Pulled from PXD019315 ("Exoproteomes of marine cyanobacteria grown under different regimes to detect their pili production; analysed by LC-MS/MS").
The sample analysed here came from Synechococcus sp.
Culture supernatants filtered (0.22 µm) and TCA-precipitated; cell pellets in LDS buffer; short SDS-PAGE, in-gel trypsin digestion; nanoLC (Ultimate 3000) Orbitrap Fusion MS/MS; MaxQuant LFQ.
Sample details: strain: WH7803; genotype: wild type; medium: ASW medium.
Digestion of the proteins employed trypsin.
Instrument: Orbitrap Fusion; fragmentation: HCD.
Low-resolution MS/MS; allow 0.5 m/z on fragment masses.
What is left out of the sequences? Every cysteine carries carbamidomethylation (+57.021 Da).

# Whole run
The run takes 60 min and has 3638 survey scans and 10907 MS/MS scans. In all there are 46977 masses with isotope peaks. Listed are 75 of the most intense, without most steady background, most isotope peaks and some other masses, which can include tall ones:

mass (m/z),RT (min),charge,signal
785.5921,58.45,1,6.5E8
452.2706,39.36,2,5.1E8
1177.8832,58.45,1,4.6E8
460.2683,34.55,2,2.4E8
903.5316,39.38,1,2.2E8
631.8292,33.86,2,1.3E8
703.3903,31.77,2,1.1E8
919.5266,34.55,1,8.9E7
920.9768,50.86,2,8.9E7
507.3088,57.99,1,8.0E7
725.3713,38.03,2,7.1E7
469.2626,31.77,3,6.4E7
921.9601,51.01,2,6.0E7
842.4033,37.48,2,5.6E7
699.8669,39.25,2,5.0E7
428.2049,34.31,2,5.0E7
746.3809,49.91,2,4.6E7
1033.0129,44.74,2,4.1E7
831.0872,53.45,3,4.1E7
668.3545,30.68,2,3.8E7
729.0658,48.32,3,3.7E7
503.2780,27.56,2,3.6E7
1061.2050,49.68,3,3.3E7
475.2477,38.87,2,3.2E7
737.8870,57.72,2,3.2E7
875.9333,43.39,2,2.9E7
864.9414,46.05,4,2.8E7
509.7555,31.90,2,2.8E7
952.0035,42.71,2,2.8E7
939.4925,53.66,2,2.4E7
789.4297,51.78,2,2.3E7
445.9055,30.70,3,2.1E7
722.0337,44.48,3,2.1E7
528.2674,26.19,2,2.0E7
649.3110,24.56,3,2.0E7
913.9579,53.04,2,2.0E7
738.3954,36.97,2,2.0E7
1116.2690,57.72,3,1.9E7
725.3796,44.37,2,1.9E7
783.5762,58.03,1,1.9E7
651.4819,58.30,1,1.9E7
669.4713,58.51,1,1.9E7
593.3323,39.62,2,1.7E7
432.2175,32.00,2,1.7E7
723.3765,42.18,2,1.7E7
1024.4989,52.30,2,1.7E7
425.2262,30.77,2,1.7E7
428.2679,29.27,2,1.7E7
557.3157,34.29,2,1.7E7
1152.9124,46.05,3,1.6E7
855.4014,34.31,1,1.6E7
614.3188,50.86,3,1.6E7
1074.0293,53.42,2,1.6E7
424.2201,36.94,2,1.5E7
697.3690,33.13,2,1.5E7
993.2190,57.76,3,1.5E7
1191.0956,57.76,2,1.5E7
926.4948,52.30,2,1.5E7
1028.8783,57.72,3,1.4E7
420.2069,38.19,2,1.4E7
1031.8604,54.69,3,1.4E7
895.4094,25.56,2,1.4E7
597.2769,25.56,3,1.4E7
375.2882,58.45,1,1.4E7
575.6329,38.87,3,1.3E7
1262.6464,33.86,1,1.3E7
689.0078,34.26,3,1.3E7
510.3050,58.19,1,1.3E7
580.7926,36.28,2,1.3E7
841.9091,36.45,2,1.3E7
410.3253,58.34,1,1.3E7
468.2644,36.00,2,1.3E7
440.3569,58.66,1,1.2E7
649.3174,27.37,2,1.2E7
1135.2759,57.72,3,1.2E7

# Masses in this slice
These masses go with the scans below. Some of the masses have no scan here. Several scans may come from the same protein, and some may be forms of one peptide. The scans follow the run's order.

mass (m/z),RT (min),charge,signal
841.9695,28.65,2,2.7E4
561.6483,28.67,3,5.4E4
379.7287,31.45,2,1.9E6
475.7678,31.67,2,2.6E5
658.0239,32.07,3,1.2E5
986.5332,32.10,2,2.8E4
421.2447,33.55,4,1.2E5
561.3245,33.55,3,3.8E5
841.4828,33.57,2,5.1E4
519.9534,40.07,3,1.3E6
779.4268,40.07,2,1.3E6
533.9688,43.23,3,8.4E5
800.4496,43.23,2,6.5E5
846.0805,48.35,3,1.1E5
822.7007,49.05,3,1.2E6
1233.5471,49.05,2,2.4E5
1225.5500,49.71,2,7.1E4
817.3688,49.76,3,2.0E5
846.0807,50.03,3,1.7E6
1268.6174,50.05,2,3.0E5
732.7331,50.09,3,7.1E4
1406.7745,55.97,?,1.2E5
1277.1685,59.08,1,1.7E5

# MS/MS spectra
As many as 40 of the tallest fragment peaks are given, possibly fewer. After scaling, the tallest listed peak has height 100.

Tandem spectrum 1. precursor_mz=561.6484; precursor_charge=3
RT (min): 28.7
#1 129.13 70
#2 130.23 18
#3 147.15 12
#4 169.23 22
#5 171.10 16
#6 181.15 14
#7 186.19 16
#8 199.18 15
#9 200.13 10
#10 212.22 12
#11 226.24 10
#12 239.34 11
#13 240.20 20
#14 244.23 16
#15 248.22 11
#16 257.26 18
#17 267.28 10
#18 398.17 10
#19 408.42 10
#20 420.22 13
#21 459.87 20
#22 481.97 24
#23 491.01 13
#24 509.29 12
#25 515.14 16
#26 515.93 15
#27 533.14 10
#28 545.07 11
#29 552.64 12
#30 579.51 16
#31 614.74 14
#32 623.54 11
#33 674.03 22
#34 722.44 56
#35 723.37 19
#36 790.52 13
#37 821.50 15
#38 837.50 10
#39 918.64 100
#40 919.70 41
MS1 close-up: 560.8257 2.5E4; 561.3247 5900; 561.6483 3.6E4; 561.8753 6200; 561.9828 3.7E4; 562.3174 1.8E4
Assigned peaks: 129.13 y1-H2O+; 147.15 y1+; 212.22 a2+; 226.24 y2-H2O+; 240.20 b2+; 244.23 y2+; 420.22 b4-H2O+; 459.87 y8++; 509.29 b5+; 623.54 y11++; 674.03 y12++; 722.44 y6+ or y13++; 821.50 y7+; 918.64 y8+; 919.70 y8+ iso1
Peptide matches:
1. [-17.0265]-QQPTAQQPVPRPKPK - 0.99

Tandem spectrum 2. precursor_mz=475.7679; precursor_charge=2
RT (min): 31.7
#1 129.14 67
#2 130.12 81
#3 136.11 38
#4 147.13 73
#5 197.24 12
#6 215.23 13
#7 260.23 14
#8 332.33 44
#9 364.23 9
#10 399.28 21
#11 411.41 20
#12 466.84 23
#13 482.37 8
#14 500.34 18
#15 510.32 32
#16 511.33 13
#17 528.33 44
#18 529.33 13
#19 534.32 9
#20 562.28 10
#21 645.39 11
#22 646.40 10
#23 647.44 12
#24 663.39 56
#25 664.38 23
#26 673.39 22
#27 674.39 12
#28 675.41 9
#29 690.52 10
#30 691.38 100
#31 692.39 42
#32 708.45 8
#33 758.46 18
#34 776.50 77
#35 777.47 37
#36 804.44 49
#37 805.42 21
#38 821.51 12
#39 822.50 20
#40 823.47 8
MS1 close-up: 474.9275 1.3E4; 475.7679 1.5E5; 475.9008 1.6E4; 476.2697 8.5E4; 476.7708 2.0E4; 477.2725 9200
Assigned peaks: 129.14 y1-H2O+; 130.12 y1-NH3+; 136.11 imm(Y); 147.13 y1+; 215.23 a2+; 260.23 y2+; 399.28 b3+; 411.41 y6++; 466.84 precursor-H2O++; 500.34 a4+; 510.32 b4-H2O+; 511.33 b4-H2O+ iso1; 528.33 b4+; 529.33 b4+ iso1; 534.32 y4-H2O+; 673.39 b5-H2O+; 691.38 b5+; 692.39 b5+ iso1; 708.45 y5+; 804.44 b6+; 805.42 b6+ iso1; 821.51 y6+
Peptide matches:
1. ELREYLK - 0.99

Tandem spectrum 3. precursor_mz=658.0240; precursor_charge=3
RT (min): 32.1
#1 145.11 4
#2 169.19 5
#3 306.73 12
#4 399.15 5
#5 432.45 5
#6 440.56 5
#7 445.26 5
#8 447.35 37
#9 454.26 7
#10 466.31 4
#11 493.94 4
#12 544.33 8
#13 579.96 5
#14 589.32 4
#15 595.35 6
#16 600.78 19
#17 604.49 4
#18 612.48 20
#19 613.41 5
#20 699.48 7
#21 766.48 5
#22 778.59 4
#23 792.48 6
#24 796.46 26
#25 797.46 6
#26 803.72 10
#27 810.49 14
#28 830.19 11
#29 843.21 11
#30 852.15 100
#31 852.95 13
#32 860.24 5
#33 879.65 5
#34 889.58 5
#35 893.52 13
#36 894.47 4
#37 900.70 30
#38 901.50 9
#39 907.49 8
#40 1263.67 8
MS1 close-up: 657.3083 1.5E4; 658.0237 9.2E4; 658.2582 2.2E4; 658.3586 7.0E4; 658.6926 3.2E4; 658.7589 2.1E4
Assigned peaks: 145.11 a2+; 306.73 y6++; 447.35 y9++; 454.26 b9++; 466.31 b5+; 579.96 b12-H2O++; 595.35 y6-NH3+; 600.78 y18+++; 612.48 y6+; 613.41 y6+ iso1; 699.48 y7+; 796.46 y8+; 797.46 y8+ iso1; 803.72 y16++; 843.21 y17-H2O++; 852.15 y17++; 889.58 b9-H2O+; 893.52 y9+; 894.47 y9+ iso1; 900.70 y18++; 907.49 b9+; 1263.67 y13+
Peptide matches:
1. ATPPVSRPTATPPSPATAPR - 0.99

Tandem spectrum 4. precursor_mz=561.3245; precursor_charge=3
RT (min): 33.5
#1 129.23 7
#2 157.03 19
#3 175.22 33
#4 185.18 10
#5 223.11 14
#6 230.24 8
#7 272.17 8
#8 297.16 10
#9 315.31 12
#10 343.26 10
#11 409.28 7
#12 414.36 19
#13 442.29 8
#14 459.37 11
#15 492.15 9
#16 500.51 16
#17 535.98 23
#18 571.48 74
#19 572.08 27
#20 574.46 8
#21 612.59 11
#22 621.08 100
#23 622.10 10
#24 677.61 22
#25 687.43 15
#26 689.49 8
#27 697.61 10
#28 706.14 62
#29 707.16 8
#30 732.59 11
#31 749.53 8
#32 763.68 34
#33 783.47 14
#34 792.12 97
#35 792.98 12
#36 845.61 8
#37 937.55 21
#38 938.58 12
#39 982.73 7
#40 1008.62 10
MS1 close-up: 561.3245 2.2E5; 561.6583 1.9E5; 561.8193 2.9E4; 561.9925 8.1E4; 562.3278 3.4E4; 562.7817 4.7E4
Assigned peaks: 129.23 a2+; 175.22 y1+; 272.17 b3+; 409.28 y3+; 414.36 a5+ or y11+++; 442.29 b5+; 500.51 y8++; 535.98 y9++; 571.48 y10++; 612.59 b7+ or y11-NH3++; 621.08 y11++; 706.14 y13++; 732.59 y6-NH3+; 749.53 y6+; 763.68 y14++; 792.12 y15++; 845.61 y7-NH3+; 982.73 y8-NH3+
Peptide matches:
1. VGDGLVAAHIIARPHR - 0.99

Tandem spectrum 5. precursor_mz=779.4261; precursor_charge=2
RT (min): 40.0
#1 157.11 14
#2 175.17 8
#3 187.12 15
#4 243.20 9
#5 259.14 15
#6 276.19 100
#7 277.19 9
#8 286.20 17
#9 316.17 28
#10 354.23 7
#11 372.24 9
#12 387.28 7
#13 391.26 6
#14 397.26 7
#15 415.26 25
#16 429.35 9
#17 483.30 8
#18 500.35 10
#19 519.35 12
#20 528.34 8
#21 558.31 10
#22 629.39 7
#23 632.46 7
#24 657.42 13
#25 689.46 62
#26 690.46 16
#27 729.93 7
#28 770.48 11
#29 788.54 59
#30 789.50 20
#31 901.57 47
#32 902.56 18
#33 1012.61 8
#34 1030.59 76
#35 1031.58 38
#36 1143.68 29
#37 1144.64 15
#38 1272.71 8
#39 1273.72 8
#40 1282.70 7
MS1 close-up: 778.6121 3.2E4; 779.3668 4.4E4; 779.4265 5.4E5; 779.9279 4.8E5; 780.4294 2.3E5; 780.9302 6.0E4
Assigned peaks: 157.11 b2+; 175.17 y1+; 259.14 y2-NH3+; 276.19 y2+; 286.20 b3+; 387.28 a4+; 391.26 y3+; 397.26 b4-H2O+; 415.26 b4+; 500.35 a5+; 519.35 y4+; 528.34 b5+; 629.39 a6+; 632.46 y5+; 657.42 b6+; 689.46 y6+; 690.46 y6+ iso1; 729.93 y13++; 788.54 y7+; 789.50 y7+ iso1; 901.57 y8+; 902.56 y8+ iso1; 1012.61 y9-H2O+; 1030.59 y9+; 1031.58 y9+ iso1; 1143.68 y10+; 1144.64 y10+ iso1; 1272.71 y11+; 1282.70 b12+
Peptide matches:
1. VGEEIEIVGIKDTR - 0.99

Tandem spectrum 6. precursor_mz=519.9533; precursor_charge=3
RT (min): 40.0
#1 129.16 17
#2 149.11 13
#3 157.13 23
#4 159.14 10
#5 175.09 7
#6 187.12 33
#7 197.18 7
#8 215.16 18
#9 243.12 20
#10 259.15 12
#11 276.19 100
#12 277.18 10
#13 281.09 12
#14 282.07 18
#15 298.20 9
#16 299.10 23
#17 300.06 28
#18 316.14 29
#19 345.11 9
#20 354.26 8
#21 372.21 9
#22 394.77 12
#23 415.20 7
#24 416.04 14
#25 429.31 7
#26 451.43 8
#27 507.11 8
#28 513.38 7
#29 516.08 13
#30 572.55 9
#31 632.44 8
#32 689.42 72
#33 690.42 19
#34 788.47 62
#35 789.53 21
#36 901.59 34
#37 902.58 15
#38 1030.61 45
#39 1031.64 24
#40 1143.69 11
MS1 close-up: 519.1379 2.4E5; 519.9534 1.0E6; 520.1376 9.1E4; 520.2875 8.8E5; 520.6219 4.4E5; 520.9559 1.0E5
The same neutral mass as scan 5, in a different charge state and at about the same time. Recurring here: that scan's y1+, y2+, y5+, y6+, y7+, y8+, y9+ and y10+.
Assigned peaks: 129.16 a2+; 157.13 b2+; 175.09 y1+; 259.15 y2-NH3+; 276.19 y2+; 394.77 y7++; 415.20 b4+; 451.43 y8++; 516.08 y9++; 572.55 y10++; 632.44 y5+; 689.42 y6+; 690.42 y6+ iso1; 788.47 y7+; 789.53 y7+ iso1; 901.59 y8+; 902.58 y8+ iso1; 1030.61 y9+; 1031.64 y9+ iso1; 1143.69 y10+
Peptide matches:
1. VGEEIEIVGIKDTR - 0.99

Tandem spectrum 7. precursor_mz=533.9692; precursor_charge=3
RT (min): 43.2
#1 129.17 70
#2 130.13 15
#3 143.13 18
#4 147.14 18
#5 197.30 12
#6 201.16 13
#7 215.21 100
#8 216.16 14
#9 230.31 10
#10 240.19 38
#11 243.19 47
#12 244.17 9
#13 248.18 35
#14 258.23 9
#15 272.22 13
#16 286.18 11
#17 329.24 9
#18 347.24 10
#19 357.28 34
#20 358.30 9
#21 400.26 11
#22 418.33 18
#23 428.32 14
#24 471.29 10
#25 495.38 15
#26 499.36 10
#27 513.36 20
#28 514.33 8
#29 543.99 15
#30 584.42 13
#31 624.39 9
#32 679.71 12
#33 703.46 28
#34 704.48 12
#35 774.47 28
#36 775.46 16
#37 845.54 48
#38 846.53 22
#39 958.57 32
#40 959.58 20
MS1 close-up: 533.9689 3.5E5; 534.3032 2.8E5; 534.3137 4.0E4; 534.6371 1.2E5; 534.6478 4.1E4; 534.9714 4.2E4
Assigned peaks: 129.17 y1-H2O+; 147.14 y1+; 215.21 a2+; 243.19 b2+; 248.18 y2+; 286.18 a3+; 329.24 y3-H2O+; 347.24 y3+; 418.33 y4+; 543.99 y11++; 624.39 b6-H2O+; 679.71 y14++; 703.46 y7+; 704.48 y7+ iso1; 774.47 y8+; 775.46 y8+ iso1; 845.54 y9+; 846.53 y9+ iso1; 958.57 y10+; 959.58 y10+ iso1
Peptide matches:
1. LEAAEKLAAGLDAVTK - 0.99

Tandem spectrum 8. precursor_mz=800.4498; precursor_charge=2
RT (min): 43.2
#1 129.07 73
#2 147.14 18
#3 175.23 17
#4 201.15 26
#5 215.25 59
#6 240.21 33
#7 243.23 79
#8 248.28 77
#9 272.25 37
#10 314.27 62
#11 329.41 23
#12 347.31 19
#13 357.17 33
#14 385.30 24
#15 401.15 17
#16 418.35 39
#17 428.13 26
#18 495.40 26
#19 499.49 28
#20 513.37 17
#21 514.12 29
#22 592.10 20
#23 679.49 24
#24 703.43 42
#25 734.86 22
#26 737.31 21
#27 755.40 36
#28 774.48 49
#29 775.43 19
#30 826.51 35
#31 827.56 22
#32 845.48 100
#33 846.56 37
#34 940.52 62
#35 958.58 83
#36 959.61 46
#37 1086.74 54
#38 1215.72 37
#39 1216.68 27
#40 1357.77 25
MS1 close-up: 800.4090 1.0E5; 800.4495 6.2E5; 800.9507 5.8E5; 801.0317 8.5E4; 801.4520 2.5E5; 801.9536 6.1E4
Same neutral mass as scan 7, in a different charge state and at about the same time. The peaks in common include that scan's y2+, y3+, y4+, y7+, y8+, y9+, y10+ and y14++.
Assigned peaks: 129.07 y1-H2O+; 147.14 y1+; 215.25 a2+; 243.23 b2+; 248.28 y2+; 314.27 b3+; 347.31 y3+; 385.30 b4+; 418.35 y4+; 514.12 b5+; 592.10 b12++; 679.49 y14++; 703.43 y7+; 734.86 y15-H2O++; 755.40 b7+; 774.48 y8+; 775.43 y8+ iso1; 826.51 b8+; 827.56 b8+ iso1; 845.48 y9+; 846.56 y9+ iso1; 958.58 y10+; 959.61 y10+ iso1; 1086.74 y11+; 1215.72 y12+; 1216.68 y12+ iso1; 1357.77 y14+
Peptide matches:
1. LEAAEKLAAGLDAVTK - 0.99

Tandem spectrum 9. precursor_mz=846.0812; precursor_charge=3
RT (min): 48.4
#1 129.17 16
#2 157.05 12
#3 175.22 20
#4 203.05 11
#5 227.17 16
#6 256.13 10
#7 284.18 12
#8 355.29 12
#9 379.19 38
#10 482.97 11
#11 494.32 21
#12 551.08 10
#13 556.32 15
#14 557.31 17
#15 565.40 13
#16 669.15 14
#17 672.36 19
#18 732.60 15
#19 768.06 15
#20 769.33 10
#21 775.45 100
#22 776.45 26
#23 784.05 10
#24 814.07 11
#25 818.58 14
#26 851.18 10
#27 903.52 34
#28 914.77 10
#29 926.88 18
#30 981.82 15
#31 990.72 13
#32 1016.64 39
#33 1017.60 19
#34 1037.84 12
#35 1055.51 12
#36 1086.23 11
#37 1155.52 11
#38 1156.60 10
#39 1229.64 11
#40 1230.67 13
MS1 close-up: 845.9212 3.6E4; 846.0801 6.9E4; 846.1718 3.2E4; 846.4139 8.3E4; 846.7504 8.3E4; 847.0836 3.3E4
Assigned peaks: 175.22 y1+; 203.05 b2+; 256.13 b3-H2O+; 379.19 y3+; 494.32 y4+; 557.31 b6+; 565.40 y5+; 732.60 y13++; 768.06 y14++; 769.33 b8-NH3+; 775.45 y7+; 776.45 y7+ iso1; 818.58 y15++; 903.52 y8+; 926.88 y17++; 990.72 y18++; 1016.64 y9+; 1017.60 y9+ iso1; 1055.51 b11-H2O+ or y19++; 1229.64 y11+
Peptide matches:
1. SDAGPEQTDTASFNVLKPLADGFR - 0.99

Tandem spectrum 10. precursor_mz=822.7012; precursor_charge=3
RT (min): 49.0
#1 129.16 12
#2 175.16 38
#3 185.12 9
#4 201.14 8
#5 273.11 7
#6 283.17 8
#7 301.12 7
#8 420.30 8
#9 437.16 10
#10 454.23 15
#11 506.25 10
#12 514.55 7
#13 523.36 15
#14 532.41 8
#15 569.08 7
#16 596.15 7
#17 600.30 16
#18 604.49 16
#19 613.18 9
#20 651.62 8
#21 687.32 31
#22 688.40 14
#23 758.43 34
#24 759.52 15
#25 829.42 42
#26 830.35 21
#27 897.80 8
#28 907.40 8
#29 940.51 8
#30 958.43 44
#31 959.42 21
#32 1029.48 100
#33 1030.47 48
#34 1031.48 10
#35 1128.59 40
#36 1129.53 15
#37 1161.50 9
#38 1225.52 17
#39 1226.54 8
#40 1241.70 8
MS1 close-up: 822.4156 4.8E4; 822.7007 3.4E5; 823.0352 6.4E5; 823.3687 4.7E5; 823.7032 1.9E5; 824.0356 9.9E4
Assigned peaks: 175.16 y1+; 273.11 y2-NH3+; 301.12 y4++; 420.30 y3-NH3+; 437.16 y3+; 454.23 b8++; 506.25 b4+; 600.30 y4+; 604.49 b11-H2O++; 613.18 b11++; 687.32 y5+; 688.40 y5+ iso1; 758.43 y6+; 759.52 y6+ iso1; 829.42 y7+; 830.35 y7+ iso1; 907.40 b8+; 940.51 y8-H2O+; 958.43 y8+; 959.42 y8+ iso1; 1029.48 y9+; 1030.47 y9+ iso1; 1128.59 y10+; 1129.53 y10+ iso1; 1225.52 b11+; 1226.54 b11+ iso1; 1241.70 y11+
Peptide matches:
1. KM[+15.9949]ETTQGDCSALVAEAASYFDR - 0.99

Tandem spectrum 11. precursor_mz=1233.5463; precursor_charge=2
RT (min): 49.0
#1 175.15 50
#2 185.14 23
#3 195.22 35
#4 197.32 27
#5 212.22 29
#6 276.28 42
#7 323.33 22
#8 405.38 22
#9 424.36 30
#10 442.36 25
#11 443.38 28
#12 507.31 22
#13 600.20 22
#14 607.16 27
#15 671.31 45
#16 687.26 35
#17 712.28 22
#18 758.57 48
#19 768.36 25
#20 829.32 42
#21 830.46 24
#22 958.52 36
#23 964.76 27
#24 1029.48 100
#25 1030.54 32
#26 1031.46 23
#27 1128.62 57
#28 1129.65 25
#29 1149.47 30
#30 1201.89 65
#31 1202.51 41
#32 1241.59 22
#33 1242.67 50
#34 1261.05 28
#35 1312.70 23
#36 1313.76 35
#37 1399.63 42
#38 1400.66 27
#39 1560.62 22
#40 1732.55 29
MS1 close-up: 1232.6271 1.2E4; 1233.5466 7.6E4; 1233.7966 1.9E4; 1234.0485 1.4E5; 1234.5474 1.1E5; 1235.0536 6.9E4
The same neutral mass as scan 10, at another charge and at about the same time. The peaks in common include that scan's y4+, y5+, y6+, y7+, y8+, y9+, y10+ and y11+.
Assigned peaks: 175.15 y1+; 276.28 b2+; 405.38 b3+; 600.20 y4+; 607.16 b5+; 687.26 y5+; 758.57 y6+; 829.32 y7+; 830.46 y7+ iso1; 958.52 y8+; 1029.48 y9+; 1030.54 y9+ iso1; 1128.62 y10+; 1129.65 y10+ iso1; 1241.59 y11+; 1312.70 y12+; 1399.63 y13+; 1400.66 y13+ iso1
Peptide matches:
1. KM[+15.9949]ETTQGDCSALVAEAASYFDR - 0.99

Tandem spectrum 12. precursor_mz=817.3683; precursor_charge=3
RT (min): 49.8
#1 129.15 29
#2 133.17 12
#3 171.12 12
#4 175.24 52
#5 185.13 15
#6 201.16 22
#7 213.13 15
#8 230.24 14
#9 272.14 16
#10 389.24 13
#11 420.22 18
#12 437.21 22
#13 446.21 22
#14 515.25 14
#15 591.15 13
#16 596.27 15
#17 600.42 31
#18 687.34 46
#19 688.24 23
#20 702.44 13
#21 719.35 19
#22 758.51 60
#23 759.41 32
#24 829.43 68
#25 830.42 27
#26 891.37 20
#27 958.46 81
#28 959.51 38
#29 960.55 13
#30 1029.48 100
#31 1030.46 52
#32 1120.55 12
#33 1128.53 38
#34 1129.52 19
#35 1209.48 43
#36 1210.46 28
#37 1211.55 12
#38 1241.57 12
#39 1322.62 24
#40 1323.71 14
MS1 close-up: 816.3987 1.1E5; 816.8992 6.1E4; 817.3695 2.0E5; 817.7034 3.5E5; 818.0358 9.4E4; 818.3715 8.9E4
Relative to scan 11, this peptide measures about 15.99 Da lighter. Shared peaks include that scan's y4+, y5+, y6+, y7+, y8+, y9+, y10+ and y11+. Moved by the same mass: scan 11's b3+ to 389.24.
Assigned peaks: 175.24 y1+; 272.14 y2-H2O+; 389.24 b3+; 420.22 y3-NH3+; 437.21 y3+; 446.21 b8++; 515.25 y9++; 596.27 b11-H2O++; 600.42 y4+; 687.34 y5+; 688.24 y5+ iso1; 702.44 b13-H2O++ or b6-NH3+; 719.35 b6+; 758.51 y6+; 759.41 y6+ iso1; 829.43 y7+; 830.42 y7+ iso1; 891.37 b8+; 958.46 y8+; 959.51 y8+ iso1; 1029.48 y9+; 1030.46 y9+ iso1; 1120.55 b10-H2O+; 1128.53 y10+; 1129.52 y10+ iso1; 1209.48 b11+; 1210.46 b11+ iso1; 1241.57 y11+; 1322.62 b12+; 1323.71 b12+ iso1
Peptide matches:
1. KMETTQGDCSALVAEAASYFDR - 0.99

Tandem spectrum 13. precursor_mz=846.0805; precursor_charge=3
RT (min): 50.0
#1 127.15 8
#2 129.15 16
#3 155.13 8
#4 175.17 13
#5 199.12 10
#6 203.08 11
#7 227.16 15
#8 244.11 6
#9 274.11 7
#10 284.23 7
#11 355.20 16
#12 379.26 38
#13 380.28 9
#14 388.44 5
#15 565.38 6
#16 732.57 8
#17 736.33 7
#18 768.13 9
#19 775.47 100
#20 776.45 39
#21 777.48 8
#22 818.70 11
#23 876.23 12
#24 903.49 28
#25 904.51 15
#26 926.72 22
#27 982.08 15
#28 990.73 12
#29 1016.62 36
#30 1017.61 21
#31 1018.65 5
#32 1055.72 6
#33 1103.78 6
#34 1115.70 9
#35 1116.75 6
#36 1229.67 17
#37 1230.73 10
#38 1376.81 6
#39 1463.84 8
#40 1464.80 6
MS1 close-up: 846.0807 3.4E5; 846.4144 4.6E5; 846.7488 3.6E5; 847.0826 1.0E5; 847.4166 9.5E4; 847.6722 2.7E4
Same precursor as scan 9, but 2 min later. The peaks in common include scan 9's y8+, y9+, y11+, y13++, y14++, y15++, y17++ and y18++.
Assigned peaks: 175.17 y1+; 203.08 b2+; 274.11 b3+; 379.26 y3+; 380.28 y3+ iso1; 388.44 y7++; 565.38 y5+; 732.57 y13++; 736.33 y20+++; 768.13 y14++; 775.47 y7+; 776.45 y7+ iso1; 818.70 y15++; 876.23 y16++; 903.49 y8+; 904.51 y8+ iso1; 926.72 y17++; 990.73 y18++; 1016.62 y9+; 1017.61 y9+ iso1; 1103.78 y20++; 1115.70 y10+; 1116.75 y10+ iso1; 1229.67 y11+; 1230.73 y11+ iso1; 1376.81 y12+; 1463.84 y13+; 1464.80 y13+ iso1
Peptide matches:
1. SDAGPEQTDTASFNVLKPLADGFR - 0.99

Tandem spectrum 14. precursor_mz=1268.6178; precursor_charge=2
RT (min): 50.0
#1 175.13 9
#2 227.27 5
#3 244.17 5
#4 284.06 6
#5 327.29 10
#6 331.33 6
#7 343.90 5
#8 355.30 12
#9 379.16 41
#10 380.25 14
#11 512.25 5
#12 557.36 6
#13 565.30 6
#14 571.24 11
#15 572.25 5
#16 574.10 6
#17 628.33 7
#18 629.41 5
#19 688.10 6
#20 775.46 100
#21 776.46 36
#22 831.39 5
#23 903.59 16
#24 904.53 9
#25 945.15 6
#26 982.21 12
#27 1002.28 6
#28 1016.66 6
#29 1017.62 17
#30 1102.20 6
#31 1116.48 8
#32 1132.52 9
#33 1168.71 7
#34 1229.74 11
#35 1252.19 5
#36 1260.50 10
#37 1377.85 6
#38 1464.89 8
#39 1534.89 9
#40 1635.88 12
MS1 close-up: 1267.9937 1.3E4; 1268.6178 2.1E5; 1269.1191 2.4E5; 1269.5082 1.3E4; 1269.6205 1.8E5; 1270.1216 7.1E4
The same neutral mass as scan 9, in a different charge state, but 2 min later. Shared peaks include scan 9's b6+, y3+, y5+, y7+, y8+, y9+ and y11+.
Assigned peaks: 175.13 y1+ or a2+; 331.33 b4+; 379.16 y3+; 380.25 y3+ iso1; 557.36 b6+; 565.30 y5+; 775.46 y7+; 776.46 y7+ iso1; 903.59 y8+; 904.53 y8+ iso1; 1016.66 y9+; 1132.52 a12+ or y21++; 1229.74 y11+; 1260.50 precursor-NH3++; 1534.89 y14+; 1635.88 y15+
Peptide matches:
1. SDAGPEQTDTASFNVLKPLADGFR - 0.99

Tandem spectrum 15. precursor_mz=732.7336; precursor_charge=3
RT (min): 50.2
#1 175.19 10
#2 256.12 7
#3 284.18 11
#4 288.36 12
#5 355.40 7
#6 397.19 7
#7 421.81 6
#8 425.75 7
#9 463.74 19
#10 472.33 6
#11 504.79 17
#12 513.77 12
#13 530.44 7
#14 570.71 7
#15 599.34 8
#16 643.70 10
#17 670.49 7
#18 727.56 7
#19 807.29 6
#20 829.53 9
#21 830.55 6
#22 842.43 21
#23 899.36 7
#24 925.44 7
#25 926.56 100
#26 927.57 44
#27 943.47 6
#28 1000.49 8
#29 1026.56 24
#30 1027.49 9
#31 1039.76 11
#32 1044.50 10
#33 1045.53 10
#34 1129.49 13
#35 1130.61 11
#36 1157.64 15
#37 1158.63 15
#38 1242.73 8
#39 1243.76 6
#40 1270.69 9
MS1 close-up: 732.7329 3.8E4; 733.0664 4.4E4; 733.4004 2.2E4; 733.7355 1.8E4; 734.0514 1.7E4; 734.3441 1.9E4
Assigned peaks: 175.19 y1+; 256.12 b2+; 288.36 y2+; 355.40 b3+; 421.81 b8++; 472.33 b9++; 513.77 b10-H2O++; 530.44 y4+; 599.34 b5+; 670.49 b6+; 727.56 b7+; 829.53 y7+; 830.55 y7+ iso1; 842.43 b8+; 925.44 b9-H2O+; 926.56 y8+; 927.57 y8+ iso1; 943.47 b9+; 1026.56 b10-H2O+; 1027.49 b10-H2O+ iso1; 1039.76 y9+; 1044.50 b10+; 1157.64 b11+; 1242.73 a12+; 1270.69 b12+
Peptide matches:
1. VRVEDAGDTTLLPGELIELR - 0.99

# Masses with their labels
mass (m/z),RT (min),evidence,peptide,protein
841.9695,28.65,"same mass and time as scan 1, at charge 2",[-17.0265]-QQPTAQQPVPRPKPK,-
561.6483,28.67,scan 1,[-17.0265]-QQPTAQQPVPRPKPK,-
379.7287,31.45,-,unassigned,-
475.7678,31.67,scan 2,ELREYLK,-
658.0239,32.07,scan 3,ATPPVSRPTATPPSPATAPR,-
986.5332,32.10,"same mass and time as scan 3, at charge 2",ATPPVSRPTATPPSPATAPR,-
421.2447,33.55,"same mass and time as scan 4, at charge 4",VGDGLVAAHIIARPHR,Carbon dioxide-concentrating protein CcmK (A0A2P7EFV5)
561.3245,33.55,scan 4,VGDGLVAAHIIARPHR,Carbon dioxide-concentrating protein CcmK (A0A2P7EFV5)
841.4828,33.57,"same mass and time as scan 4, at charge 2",VGDGLVAAHIIARPHR,Carbon dioxide-concentrating protein CcmK (A0A2P7EFV5)
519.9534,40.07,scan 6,VGEEIEIVGIKDTR,-
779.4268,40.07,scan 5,VGEEIEIVGIKDTR,-
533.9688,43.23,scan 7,LEAAEKLAAGLDAVTK,-
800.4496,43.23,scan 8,LEAAEKLAAGLDAVTK,-
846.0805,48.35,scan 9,SDAGPEQTDTASFNVLKPLADGFR,-
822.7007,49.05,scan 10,KM[+15.9949]ETTQGDCSALVAEAASYFDR,-
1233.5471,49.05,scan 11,KM[+15.9949]ETTQGDCSALVAEAASYFDR,-
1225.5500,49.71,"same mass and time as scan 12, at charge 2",KMETTQGDCSALVAEAASYFDR,-
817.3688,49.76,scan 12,KMETTQGDCSALVAEAASYFDR,-
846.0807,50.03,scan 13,SDAGPEQTDTASFNVLKPLADGFR,-
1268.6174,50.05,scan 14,SDAGPEQTDTASFNVLKPLADGFR,-
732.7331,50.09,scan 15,VRVEDAGDTTLLPGELIELR,-
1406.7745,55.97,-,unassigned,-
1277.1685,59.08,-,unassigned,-